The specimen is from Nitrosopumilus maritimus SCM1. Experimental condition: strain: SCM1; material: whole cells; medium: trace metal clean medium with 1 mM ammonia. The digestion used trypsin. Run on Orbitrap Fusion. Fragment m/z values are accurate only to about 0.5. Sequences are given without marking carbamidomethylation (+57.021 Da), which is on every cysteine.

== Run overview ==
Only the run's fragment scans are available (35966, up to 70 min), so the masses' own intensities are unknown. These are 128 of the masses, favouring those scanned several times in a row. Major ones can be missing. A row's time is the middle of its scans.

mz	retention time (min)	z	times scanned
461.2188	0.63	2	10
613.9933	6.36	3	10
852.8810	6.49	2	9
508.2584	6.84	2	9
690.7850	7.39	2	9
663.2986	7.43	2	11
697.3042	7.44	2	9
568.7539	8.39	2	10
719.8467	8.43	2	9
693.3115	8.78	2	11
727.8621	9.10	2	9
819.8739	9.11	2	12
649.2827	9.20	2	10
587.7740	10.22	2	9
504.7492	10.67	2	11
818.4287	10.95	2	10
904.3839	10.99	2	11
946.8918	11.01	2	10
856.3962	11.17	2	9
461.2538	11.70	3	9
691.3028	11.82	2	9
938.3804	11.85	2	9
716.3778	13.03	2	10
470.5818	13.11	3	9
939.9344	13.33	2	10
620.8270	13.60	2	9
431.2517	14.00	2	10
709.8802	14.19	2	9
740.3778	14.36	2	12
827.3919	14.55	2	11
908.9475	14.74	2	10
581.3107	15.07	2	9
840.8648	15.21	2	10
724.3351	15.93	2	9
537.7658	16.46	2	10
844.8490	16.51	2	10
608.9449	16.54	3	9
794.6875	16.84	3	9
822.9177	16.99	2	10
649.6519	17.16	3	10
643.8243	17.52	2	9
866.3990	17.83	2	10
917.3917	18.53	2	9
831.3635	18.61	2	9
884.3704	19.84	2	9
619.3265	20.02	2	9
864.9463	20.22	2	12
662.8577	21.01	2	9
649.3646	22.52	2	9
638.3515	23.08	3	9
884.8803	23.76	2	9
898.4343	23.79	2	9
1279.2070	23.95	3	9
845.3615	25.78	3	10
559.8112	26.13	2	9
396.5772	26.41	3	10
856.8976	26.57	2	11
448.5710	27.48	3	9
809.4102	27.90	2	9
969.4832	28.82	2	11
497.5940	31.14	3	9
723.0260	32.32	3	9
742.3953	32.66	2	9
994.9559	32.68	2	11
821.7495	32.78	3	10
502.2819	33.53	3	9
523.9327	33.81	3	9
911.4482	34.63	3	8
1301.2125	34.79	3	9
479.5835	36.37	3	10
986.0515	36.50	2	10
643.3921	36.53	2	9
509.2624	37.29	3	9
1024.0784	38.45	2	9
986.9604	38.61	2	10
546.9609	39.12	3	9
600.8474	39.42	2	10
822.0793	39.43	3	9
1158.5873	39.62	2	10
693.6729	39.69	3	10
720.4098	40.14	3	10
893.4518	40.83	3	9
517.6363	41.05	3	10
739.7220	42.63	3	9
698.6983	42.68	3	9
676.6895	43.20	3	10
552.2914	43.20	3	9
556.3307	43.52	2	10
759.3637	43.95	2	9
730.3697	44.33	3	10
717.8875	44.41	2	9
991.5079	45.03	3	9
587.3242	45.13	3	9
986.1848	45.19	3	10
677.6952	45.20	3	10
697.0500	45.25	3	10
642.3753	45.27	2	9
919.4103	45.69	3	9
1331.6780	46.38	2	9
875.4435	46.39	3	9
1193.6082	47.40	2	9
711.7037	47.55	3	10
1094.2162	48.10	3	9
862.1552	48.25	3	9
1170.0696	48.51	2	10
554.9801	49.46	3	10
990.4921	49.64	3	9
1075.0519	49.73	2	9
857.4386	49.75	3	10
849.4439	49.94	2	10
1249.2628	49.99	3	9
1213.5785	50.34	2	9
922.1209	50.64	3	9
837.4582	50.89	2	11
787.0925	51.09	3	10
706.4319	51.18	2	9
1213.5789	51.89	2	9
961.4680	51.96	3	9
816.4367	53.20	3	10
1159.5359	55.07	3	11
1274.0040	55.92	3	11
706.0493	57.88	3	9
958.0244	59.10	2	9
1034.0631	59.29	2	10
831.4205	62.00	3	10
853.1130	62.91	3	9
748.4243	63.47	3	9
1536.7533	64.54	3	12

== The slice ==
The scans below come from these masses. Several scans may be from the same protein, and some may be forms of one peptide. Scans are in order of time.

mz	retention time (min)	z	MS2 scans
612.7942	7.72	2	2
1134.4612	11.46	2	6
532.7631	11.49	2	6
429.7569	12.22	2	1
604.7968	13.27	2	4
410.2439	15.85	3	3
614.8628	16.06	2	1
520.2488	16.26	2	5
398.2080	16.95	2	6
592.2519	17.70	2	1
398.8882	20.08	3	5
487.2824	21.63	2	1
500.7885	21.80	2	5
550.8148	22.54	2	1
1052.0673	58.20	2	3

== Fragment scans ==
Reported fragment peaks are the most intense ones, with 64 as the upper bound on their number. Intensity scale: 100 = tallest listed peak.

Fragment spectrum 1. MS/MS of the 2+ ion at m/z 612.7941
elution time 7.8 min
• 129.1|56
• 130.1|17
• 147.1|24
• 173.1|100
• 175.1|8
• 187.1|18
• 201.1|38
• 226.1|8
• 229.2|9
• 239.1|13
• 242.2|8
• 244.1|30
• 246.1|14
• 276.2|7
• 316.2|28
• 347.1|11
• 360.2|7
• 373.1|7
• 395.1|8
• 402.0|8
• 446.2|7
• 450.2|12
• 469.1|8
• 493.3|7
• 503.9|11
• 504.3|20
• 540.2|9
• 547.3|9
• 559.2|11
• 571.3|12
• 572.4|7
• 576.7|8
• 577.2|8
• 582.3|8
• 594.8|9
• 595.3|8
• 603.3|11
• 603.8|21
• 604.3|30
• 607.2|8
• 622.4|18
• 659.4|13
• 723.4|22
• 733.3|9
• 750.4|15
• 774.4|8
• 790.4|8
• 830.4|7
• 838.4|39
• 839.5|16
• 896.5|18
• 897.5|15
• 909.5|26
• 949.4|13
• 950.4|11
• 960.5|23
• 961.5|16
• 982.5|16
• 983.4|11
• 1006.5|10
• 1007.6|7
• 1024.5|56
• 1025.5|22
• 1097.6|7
Annotation: 129.1 is y1-H2O; 147.1 is y1; 173.1 is a2; 201.1 is b2; 229.2 is y2-NH3; 246.1 is y2; 316.2 is b3; 347.1 is y3; 446.2 is y9-H2O²⁺; 547.3 is y5-H2O; 603.3 is b6; 604.3 is p-H2O²⁺; 622.4 is y6; 723.4 is y7; 838.4 is y8; 839.5 is y8+i; 909.5 is y9; 1006.5 is y10-H2O; 1007.6 is y10-H2O+i; 1024.5 is y10; 1025.5 is y10+i
Proposed sequence: SLDADTGM(ox)ATVK
Chance of being right: 0.99

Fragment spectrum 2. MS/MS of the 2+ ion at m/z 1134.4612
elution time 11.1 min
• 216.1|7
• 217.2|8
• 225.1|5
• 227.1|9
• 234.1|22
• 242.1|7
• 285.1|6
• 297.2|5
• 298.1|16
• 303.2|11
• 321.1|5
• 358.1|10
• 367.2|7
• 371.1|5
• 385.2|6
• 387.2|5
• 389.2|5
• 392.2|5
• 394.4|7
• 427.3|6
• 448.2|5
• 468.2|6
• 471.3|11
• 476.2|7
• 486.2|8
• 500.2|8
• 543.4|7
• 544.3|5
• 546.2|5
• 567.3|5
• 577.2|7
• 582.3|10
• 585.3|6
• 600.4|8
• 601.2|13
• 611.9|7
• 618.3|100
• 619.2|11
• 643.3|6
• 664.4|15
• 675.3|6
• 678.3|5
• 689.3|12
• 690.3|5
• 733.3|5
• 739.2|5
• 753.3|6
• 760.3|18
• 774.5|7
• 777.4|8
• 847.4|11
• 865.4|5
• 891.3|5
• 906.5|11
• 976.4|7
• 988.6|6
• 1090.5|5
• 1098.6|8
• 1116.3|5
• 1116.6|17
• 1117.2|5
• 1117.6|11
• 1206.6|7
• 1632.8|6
Annotation: 216.1 is y2-H2O; 217.2 is y2-NH3; 225.1 is b2-NH3; 234.1 is y2; 242.1 is b2; 303.2 is y3-H2O; 321.1 is y3; 371.1 is b3; 392.2 is y4; 500.2 is b4; 600.4 is y6-H2O; 601.2 is y6-NH3; 618.3 is y6; 619.2 is y6+i; 689.3 is y7; 690.3 is y7+i; 760.3 is b6; 847.4 is b7; 976.4 is b8; 1206.6 is a11; 1632.8 is b15-H2O
Proposed sequence: LQEEMESEGSNEESAPEASTN
Chance of being right: 0.99

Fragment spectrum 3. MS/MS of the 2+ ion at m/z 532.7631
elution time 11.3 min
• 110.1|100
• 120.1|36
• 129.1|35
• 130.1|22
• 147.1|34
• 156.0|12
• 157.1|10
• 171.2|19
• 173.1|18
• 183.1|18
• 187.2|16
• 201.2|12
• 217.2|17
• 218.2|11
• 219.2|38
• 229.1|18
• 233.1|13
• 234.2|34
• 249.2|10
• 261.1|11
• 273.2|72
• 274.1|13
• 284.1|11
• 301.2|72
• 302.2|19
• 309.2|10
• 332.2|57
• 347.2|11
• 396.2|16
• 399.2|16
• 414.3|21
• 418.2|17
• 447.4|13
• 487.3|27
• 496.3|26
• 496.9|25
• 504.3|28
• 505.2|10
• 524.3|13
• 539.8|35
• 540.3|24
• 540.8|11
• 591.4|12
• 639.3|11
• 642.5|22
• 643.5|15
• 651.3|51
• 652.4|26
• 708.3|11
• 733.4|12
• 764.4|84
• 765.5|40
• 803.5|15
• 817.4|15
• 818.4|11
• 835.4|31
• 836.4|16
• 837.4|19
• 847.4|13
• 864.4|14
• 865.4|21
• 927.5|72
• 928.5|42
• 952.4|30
Annotation: 120.1 is imm F; 129.1 is y1-H2O; 147.1 is y1; 218.2 is y2; 273.2 is a2; 301.2 is b2; 332.2 is y4; 396.2 is b3-H2O; 414.3 is b3; 447.4 is y5; 487.3 is y6-NH3; 504.3 is y6; 505.2 is y6+i; 651.3 is y7; 652.4 is y7+i; 733.4 is b6; 764.4 is y8; 765.5 is y8+i; 847.4 is b8; 927.5 is y9; 928.5 is y9+i
Proposed sequence: HYIFGDGGAK
Chance of being right: 0.99

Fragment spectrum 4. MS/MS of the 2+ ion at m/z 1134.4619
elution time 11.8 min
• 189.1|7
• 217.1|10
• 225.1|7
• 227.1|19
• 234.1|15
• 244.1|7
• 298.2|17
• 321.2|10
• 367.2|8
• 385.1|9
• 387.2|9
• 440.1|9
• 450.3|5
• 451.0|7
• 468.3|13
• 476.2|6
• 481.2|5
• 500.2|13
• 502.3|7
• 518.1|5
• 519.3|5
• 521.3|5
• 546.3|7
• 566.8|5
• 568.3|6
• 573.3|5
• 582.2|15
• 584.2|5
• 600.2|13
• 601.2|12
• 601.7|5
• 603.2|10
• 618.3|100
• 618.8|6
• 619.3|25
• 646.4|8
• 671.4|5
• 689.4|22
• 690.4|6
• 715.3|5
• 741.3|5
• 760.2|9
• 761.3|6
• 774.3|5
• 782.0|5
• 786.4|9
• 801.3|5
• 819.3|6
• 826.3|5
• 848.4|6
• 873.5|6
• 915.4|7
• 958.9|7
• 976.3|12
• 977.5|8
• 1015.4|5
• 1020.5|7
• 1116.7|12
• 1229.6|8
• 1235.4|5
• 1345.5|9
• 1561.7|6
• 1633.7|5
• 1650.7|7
Same precursor as scan 2. The peaks in common include that scan's b4, b6, b8, y2, y3, y6 and y7.
Annotation: 217.1 is y2-NH3; 225.1 is b2-NH3; 234.1 is y2; 321.2 is y3; 500.2 is b4; 521.3 is y5; 600.2 is y6-H2O; 603.2 is a5; 618.3 is y6; 689.4 is y7; 690.4 is y7+i; 760.2 is b6; 819.3 is a7; 976.3 is b8; 1015.4 is b9-H2O; 1235.4 is y12; 1345.5 is b12-H2O; 1561.7 is b14-H2O; 1633.7 is b15-NH3; 1650.7 is b15
Proposed sequence: LQEEMESEGSNEESAPEASTN
Chance of being right: 0.90

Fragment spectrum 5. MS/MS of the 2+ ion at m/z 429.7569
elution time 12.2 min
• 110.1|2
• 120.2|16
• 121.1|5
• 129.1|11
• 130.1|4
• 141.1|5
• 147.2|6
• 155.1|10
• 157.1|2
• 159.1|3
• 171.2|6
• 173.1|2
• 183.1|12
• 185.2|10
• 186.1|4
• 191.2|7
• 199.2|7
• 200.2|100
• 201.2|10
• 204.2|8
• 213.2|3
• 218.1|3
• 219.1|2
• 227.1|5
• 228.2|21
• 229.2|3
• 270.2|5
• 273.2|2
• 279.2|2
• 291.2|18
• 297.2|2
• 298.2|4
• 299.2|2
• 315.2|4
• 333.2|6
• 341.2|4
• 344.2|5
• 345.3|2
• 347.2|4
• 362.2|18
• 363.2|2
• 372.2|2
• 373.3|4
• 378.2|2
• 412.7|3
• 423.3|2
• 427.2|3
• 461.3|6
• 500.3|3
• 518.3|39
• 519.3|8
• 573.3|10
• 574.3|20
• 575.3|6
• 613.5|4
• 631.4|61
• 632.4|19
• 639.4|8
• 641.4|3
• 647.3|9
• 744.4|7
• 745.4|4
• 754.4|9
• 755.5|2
Annotation: 129.1 is y1-H2O; 147.2 is y1; 200.2 is a2; 204.2 is y2; 228.2 is b2; 273.2 is y3-H2O; 291.2 is y3; 341.2 is b3; 344.2 is y4-H2O; 362.2 is y4; 363.2 is y4+i; 461.3 is y5; 500.3 is y6-H2O; 518.3 is y6; 519.3 is y6+i; 613.5 is y7-H2O; 631.4 is y7; 632.4 is y7+i; 744.4 is y8; 745.4 is y8+i
Proposed sequence: NIIGVASGK
Chance of being right: 0.99

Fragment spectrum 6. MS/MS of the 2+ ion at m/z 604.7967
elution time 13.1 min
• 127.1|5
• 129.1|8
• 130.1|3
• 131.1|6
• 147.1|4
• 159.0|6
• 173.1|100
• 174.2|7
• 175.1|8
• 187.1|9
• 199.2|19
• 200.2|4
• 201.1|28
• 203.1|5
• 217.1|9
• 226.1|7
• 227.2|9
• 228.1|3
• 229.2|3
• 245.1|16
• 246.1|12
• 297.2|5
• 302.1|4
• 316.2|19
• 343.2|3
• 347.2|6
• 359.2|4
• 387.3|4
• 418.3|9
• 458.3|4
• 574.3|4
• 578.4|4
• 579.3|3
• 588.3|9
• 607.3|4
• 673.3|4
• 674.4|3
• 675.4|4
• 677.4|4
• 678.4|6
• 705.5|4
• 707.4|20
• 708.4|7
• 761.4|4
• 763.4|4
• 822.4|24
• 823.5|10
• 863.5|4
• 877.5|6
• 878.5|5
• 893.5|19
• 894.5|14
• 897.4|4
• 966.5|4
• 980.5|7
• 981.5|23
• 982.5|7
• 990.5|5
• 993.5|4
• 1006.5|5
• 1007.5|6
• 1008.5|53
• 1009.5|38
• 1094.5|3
Relative to scan 1, this peptide measures about 15.99 Da lighter. Shared peaks include scan 1's b2, b3, y1 and y3. Moved by the same mass: scan 1's y7 to 707.4, y8 to 822.4, y9 to 893.5, y10 to 1008.5.
Annotation: 129.1 is y1-H2O; 147.1 is y1; 173.1 is a2; 201.1 is b2; 229.2 is y2-NH3; 316.2 is b3; 347.2 is y3; 359.2 is a4; 387.3 is b4; 418.3 is y4; 588.3 is y6-H2O; 707.4 is y7; 708.4 is y7+i; 763.4 is a8; 822.4 is y8; 823.5 is y8+i; 893.5 is y9; 894.5 is y9+i; 990.5 is y10-H2O; 1008.5 is y10; 1009.5 is y10+i
Proposed sequence: SLDADTGMATVK
Chance of being right: 0.99

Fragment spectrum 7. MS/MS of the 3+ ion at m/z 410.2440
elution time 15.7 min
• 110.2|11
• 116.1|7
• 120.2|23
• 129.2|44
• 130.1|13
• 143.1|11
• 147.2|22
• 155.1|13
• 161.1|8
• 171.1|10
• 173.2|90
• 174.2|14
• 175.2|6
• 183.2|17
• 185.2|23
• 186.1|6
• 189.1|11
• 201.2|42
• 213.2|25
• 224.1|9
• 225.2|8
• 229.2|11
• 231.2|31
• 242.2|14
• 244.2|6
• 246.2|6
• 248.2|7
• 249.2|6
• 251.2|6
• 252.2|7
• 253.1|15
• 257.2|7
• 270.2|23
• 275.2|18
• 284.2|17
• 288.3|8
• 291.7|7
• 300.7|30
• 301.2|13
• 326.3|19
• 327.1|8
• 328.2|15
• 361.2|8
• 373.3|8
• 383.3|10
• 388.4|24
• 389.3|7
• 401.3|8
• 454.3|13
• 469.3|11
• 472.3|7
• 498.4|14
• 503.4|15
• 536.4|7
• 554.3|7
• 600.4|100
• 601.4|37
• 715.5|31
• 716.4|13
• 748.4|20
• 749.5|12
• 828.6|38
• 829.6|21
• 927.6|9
Annotation: 129.2 is y1-H2O; 147.2 is y1; 173.2 is a2; 183.2 is b2-H2O; 201.2 is b2; 252.2 is y4²⁺; 257.2 is y2-H2O; 275.2 is y2; 284.2 is b3-H2O; 291.7 is y5-H2O²⁺; 300.7 is y5²⁺; 373.3 is a4; 383.3 is b4-H2O; 388.4 is y3; 389.3 is y3+i; 401.3 is b4; 503.4 is y4; 600.4 is y5; 601.4 is y5+i; 715.5 is y6; 716.4 is y6+i; 828.6 is y7; 829.6 is y7+i; 927.6 is y8
Proposed sequence: LSTVIDPDLKK
Chance of being right: 0.99

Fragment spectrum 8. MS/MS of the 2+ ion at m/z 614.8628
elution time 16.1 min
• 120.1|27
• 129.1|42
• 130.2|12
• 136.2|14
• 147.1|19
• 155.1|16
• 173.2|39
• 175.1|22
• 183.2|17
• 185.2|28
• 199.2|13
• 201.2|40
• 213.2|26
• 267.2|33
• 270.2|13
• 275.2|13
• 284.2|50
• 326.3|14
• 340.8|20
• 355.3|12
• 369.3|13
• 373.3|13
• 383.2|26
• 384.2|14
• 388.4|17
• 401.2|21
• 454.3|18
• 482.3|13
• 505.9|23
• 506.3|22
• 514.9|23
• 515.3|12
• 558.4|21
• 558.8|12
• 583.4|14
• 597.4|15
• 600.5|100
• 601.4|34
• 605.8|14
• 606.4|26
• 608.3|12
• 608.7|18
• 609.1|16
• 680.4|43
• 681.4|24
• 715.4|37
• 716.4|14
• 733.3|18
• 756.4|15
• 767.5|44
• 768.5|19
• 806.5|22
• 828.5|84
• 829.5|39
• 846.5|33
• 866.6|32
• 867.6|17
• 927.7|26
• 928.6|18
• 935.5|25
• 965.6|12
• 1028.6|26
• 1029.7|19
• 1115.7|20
Same neutral mass as scan 7, at another charge and at about the same time. The peaks in common include that scan's b4, y1, y2, y3, y5, y6, y7 and y8.
Annotation: 129.1 is y1-H2O; 147.1 is y1; 173.2 is a2; 183.2 is b2-H2O; 201.2 is b2; 275.2 is y2; 284.2 is b3-H2O; 373.3 is a4; 383.2 is b4-H2O; 388.4 is y3; 401.2 is b4; 514.9 is y9²⁺; 558.4 is y10²⁺; 583.4 is y5-NH3; 600.5 is y5; 601.4 is y5+i; 605.8 is p-H2O²⁺; 715.4 is y6; 716.4 is y6+i; 828.5 is y7; 829.5 is y7+i; 927.7 is y8; 928.6 is y8+i; 1028.6 is y9; 1029.7 is y9+i; 1115.7 is y10
Proposed sequence: LSTVIDPDLKK
Chance of being right: 0.99

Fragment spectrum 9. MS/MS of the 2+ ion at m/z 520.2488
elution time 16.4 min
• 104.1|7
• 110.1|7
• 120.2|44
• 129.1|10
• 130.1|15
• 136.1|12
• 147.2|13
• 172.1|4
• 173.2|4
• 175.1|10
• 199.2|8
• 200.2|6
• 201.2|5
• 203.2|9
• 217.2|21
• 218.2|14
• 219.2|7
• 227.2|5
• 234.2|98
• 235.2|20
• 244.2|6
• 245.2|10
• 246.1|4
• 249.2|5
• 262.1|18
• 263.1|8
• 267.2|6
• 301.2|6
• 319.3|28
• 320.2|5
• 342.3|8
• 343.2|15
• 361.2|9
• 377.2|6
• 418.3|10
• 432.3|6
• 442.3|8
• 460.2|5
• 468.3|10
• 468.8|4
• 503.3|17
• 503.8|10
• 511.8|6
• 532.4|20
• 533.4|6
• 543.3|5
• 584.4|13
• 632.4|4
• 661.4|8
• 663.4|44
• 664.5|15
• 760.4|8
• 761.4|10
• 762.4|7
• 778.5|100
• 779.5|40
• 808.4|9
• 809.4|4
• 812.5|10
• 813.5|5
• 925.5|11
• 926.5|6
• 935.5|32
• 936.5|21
Annotation: 104.1 is imm M; 120.2 is imm F; 129.1 is y1-H2O; 130.1 is y1-NH3; 147.2 is y1; 218.2 is y2; 234.2 is a2; 244.2 is b2-H2O; 245.2 is b2-NH3; 262.1 is b2; 301.2 is y3-H2O; 319.3 is y3; 377.2 is b3; 418.3 is y4; 532.4 is y5; 533.4 is y5+i; 663.4 is y6; 664.5 is y6+i; 760.4 is y7-H2O; 761.4 is y7-NH3; 778.5 is y7; 779.5 is y7+i; 925.5 is y8; 926.5 is y8+i
Proposed sequence: NFDMNVTAK
Chance of being right: 0.99

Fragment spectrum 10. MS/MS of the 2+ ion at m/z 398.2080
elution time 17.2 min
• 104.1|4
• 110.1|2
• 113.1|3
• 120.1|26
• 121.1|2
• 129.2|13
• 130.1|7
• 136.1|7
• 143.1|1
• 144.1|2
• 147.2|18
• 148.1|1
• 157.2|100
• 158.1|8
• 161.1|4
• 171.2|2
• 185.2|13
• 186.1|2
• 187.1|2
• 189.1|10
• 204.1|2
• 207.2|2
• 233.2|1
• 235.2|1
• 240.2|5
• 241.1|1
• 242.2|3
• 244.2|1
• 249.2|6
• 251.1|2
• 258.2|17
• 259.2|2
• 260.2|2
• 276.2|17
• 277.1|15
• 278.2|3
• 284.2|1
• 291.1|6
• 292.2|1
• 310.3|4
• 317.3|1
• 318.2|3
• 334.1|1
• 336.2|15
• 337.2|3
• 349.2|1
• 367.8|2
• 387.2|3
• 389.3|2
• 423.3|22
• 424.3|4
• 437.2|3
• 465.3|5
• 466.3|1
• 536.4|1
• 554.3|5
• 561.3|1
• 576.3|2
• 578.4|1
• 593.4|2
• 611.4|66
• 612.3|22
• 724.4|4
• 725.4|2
Annotation: 104.1 is imm M; 120.1 is imm F; 129.2 is y1-H2O; 147.2 is y1; 157.2 is a2; 185.2 is b2; 242.2 is b3; 258.2 is y2-H2O; 276.2 is y2; 423.3 is y3; 424.3 is y3+i; 554.3 is y4; 611.4 is y5; 612.3 is y5+i; 724.4 is y6; 725.4 is y6+i
Proposed sequence: AIGMFEK
Chance of being right: 0.99

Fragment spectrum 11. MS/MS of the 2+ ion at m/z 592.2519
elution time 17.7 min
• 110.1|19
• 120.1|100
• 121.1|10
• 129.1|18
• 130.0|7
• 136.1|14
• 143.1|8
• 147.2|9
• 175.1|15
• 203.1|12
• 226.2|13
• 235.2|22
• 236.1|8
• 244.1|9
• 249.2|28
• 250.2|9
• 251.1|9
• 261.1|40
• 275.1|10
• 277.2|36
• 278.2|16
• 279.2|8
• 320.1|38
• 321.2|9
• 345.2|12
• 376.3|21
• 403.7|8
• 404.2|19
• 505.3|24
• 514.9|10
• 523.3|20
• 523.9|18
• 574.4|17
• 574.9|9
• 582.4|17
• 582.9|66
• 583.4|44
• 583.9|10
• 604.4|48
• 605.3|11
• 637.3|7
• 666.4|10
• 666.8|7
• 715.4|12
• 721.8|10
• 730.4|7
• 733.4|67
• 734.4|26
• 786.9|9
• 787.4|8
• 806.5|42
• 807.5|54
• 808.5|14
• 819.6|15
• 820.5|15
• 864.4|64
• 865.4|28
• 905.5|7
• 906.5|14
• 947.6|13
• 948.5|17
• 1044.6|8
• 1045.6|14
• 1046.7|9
Annotation: 120.1 is imm F; 129.1 is y1-H2O; 147.2 is y1; 244.1 is y2-NH3; 261.1 is y2; 320.1 is b3; 376.3 is y3; 505.3 is y4; 582.9 is p-H2O²⁺; 604.4 is y5; 605.3 is y5+i; 715.4 is y6-H2O; 733.4 is y6; 734.4 is y6+i; 864.4 is y7; 865.4 is y7+i; 905.5 is b8-H2O
Proposed sequence: DGFMEVEDNK
Chance of being right: 0.99

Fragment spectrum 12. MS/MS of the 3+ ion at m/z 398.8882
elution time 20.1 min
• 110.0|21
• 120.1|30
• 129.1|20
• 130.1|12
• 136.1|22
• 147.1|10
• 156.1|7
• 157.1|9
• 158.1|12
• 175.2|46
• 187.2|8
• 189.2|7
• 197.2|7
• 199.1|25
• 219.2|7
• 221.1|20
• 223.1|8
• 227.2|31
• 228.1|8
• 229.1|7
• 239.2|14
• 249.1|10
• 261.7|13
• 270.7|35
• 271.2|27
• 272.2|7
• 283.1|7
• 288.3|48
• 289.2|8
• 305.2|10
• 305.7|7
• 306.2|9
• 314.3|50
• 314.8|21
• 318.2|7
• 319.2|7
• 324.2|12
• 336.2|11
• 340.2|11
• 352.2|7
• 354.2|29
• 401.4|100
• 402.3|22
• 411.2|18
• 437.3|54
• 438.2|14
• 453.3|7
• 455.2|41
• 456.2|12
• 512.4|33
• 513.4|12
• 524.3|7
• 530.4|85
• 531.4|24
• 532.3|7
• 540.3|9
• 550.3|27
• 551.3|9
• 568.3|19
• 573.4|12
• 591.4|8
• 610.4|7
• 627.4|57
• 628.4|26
Annotation: 110.0 is imm H; 157.1 is y1-H2O; 158.1 is y1-NH3; 175.2 is y1; 189.2 is a2; 199.1 is b2-H2O; 271.2 is y2-NH3; 288.3 is y2; 314.3 is y5²⁺; 324.2 is b6-H2O²⁺; 336.2 is b3-H2O; 354.2 is b3; 401.4 is y3; 402.3 is y3+i; 437.3 is b4-H2O; 438.2 is b4-H2O+i; 455.2 is b4; 456.2 is b4+i; 530.4 is y4; 531.4 is y4+i; 550.3 is b5-H2O; 551.3 is b5-H2O+i; 568.3 is b5; 610.4 is y5-NH3; 627.4 is y5; 628.4 is y5+i
Proposed sequence: SEHTIPEILR
Chance of being right: 0.99

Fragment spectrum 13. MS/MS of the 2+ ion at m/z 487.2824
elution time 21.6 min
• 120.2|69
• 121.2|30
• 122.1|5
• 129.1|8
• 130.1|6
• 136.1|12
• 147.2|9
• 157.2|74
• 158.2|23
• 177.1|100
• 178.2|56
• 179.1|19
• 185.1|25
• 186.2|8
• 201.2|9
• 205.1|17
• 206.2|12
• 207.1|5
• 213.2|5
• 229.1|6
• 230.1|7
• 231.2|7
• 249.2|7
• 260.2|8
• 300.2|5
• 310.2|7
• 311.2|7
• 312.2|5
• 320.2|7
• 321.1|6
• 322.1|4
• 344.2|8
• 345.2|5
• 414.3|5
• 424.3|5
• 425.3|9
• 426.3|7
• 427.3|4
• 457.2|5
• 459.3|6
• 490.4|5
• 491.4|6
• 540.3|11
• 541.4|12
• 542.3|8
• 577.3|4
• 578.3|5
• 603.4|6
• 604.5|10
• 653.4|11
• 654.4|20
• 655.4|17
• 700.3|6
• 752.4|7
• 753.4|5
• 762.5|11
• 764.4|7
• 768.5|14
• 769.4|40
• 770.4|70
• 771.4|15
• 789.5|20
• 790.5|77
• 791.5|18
Annotation: 129.1 is y1-H2O; 147.2 is y1; 157.2 is a2; 185.1 is b2; 260.2 is y2; 490.4 is y4; 603.4 is y5; 789.5 is y7
Proposed sequence: AIGELTELK
Chance of being right: 0.90

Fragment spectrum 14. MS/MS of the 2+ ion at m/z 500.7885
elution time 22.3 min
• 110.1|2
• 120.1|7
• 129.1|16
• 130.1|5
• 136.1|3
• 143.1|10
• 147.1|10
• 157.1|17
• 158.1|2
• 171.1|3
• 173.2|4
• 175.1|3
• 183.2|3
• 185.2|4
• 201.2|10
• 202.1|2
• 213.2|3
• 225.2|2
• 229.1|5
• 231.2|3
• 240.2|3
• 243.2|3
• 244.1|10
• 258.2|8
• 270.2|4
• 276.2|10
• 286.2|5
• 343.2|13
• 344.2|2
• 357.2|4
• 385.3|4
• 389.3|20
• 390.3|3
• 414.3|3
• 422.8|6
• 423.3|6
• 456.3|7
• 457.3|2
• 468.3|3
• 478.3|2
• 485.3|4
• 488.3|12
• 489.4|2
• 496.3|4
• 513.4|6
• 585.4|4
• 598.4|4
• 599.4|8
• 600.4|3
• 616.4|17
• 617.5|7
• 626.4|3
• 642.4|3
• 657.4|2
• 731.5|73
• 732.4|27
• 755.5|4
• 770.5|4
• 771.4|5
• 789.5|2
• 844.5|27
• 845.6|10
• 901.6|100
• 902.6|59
Annotation: 129.1 is a2 or y1-H2O; 147.1 is y1; 157.1 is b2; 258.2 is y2-H2O; 270.2 is b3; 276.2 is y2; 385.3 is b4; 389.3 is y3; 390.3 is y3+i; 422.8 is y7²⁺; 485.3 is a5; 488.3 is y4; 489.4 is y4+i; 496.3 is b5-NH3; 513.4 is b5; 598.4 is y5-H2O; 599.4 is y5-NH3; 600.4 is y5-NH3+i; 616.4 is y5; 617.5 is y5+i; 731.5 is y6; 732.4 is y6+i; 844.5 is y7; 845.6 is y7+i; 901.6 is y8; 902.6 is y8+i
Proposed sequence: VGIDQVLEK
Chance of being right: 0.99

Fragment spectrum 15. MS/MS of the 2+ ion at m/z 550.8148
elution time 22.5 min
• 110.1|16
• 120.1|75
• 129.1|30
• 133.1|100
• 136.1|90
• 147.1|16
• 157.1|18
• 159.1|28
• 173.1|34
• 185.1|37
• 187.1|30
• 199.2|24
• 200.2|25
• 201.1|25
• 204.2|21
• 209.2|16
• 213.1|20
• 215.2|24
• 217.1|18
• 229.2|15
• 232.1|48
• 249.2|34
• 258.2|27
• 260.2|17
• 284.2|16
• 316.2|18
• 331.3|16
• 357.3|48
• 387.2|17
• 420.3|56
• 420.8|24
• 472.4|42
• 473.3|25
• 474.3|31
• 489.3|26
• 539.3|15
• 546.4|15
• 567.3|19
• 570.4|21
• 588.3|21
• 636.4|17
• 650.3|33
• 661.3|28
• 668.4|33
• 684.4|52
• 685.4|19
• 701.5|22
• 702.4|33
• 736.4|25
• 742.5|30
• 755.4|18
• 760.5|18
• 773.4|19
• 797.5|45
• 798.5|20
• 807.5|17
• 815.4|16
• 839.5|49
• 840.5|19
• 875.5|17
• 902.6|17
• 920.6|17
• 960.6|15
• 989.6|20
Relative to scan 7, this peptide measures about 128.10 Da lighter. Shared peaks include that scan's b2 and y1. Moved by the same mass: scan 7's y3 to 260.2 (y2 here), y5 to 472.4 (y4 here).
Annotation: 129.1 is y1-H2O; 147.1 is y1; 173.1 is a2; 201.1 is b2; 260.2 is y2; 284.2 is b3-H2O; 472.4 is y4
Proposed sequence: LSTVIDPDLK
Chance of being right: 0.90

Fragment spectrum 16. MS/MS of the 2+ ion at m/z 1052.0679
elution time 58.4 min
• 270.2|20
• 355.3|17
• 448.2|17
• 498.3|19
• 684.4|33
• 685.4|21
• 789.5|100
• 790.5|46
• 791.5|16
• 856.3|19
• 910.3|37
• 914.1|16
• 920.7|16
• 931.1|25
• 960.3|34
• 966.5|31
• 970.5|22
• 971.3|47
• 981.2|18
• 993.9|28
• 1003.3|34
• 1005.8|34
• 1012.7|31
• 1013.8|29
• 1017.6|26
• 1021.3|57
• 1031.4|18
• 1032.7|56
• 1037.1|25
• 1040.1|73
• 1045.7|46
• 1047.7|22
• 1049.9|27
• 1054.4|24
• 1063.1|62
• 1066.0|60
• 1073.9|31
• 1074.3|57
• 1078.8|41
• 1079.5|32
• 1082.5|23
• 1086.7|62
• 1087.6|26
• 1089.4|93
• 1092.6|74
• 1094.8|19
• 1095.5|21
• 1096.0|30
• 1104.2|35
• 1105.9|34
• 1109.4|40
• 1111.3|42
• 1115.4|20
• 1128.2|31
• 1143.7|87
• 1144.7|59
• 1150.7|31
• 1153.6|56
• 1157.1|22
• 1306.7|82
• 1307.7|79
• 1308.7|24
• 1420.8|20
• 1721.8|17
Annotation: 270.2 is b3; 355.3 is a4; 448.2 is y4; 498.3 is b5; 684.4 is b7; 789.5 is y7; 790.5 is y7+i; 960.3 is b9; 1017.6 is b10; 1086.7 is y10; 1087.6 is y10+i; 1143.7 is y11; 1144.7 is y11+i; 1306.7 is y12; 1307.7 is y12+i
Proposed sequence: VGLLDADIYGPSIPLMLGMK
Chance of being right: 0.90

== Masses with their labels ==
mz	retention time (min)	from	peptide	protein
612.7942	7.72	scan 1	SLDADTGM(ox)ATVK	Iron-sulfur cluster carrier protein (A9A1F1)
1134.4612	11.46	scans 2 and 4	LQEEMESEGSNEESAPEASTN	Iron-sulfur cluster carrier protein (A9A1F1)
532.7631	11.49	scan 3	HYIFGDGGAK	Iron-sulfur cluster carrier protein (A9A1F1)
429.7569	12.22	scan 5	NIIGVASGK	Iron-sulfur cluster carrier protein (A9A1F1)
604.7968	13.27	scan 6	SLDADTGMATVK	Iron-sulfur cluster carrier protein (A9A1F1)
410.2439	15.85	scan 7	LSTVIDPDLKK	Iron-sulfur cluster carrier protein (A9A1F1)
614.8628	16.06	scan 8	LSTVIDPDLKK	Iron-sulfur cluster carrier protein (A9A1F1)
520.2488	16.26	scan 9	NFDMNVTAK	Iron-sulfur cluster carrier protein (A9A1F1)
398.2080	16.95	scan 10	AIGMFEK	Iron-sulfur cluster carrier protein (A9A1F1)
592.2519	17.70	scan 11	DGFMEVEDNK	Iron-sulfur cluster carrier protein (A9A1F1)
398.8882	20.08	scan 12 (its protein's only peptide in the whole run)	SEHTIPEILR	Uncharacterized protein (A9A638) (rests on one peptide)
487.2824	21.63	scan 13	AIGELTELK	Iron-sulfur cluster carrier protein (A9A1F1)
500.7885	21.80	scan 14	VGIDQVLEK	Iron-sulfur cluster carrier protein (A9A1F1)
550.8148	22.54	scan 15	LSTVIDPDLK	Iron-sulfur cluster carrier protein (A9A1F1)
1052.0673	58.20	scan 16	VGLLDADIYGPSIPLMLGMK	Iron-sulfur cluster carrier protein (A9A1F1)

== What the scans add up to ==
- Scans 1, 2, 3, 4, 5, 6, 7, 8, 9, 10, 11, 13, 14, 15 and 16: 12 peptides of Iron-sulfur cluster carrier protein (Nmar_1234, A9A1F1). These scans cover residues 2-21, 63-80, 86-106, 129-158, 250-256, 280-289 and 350-370 of its 370 residues.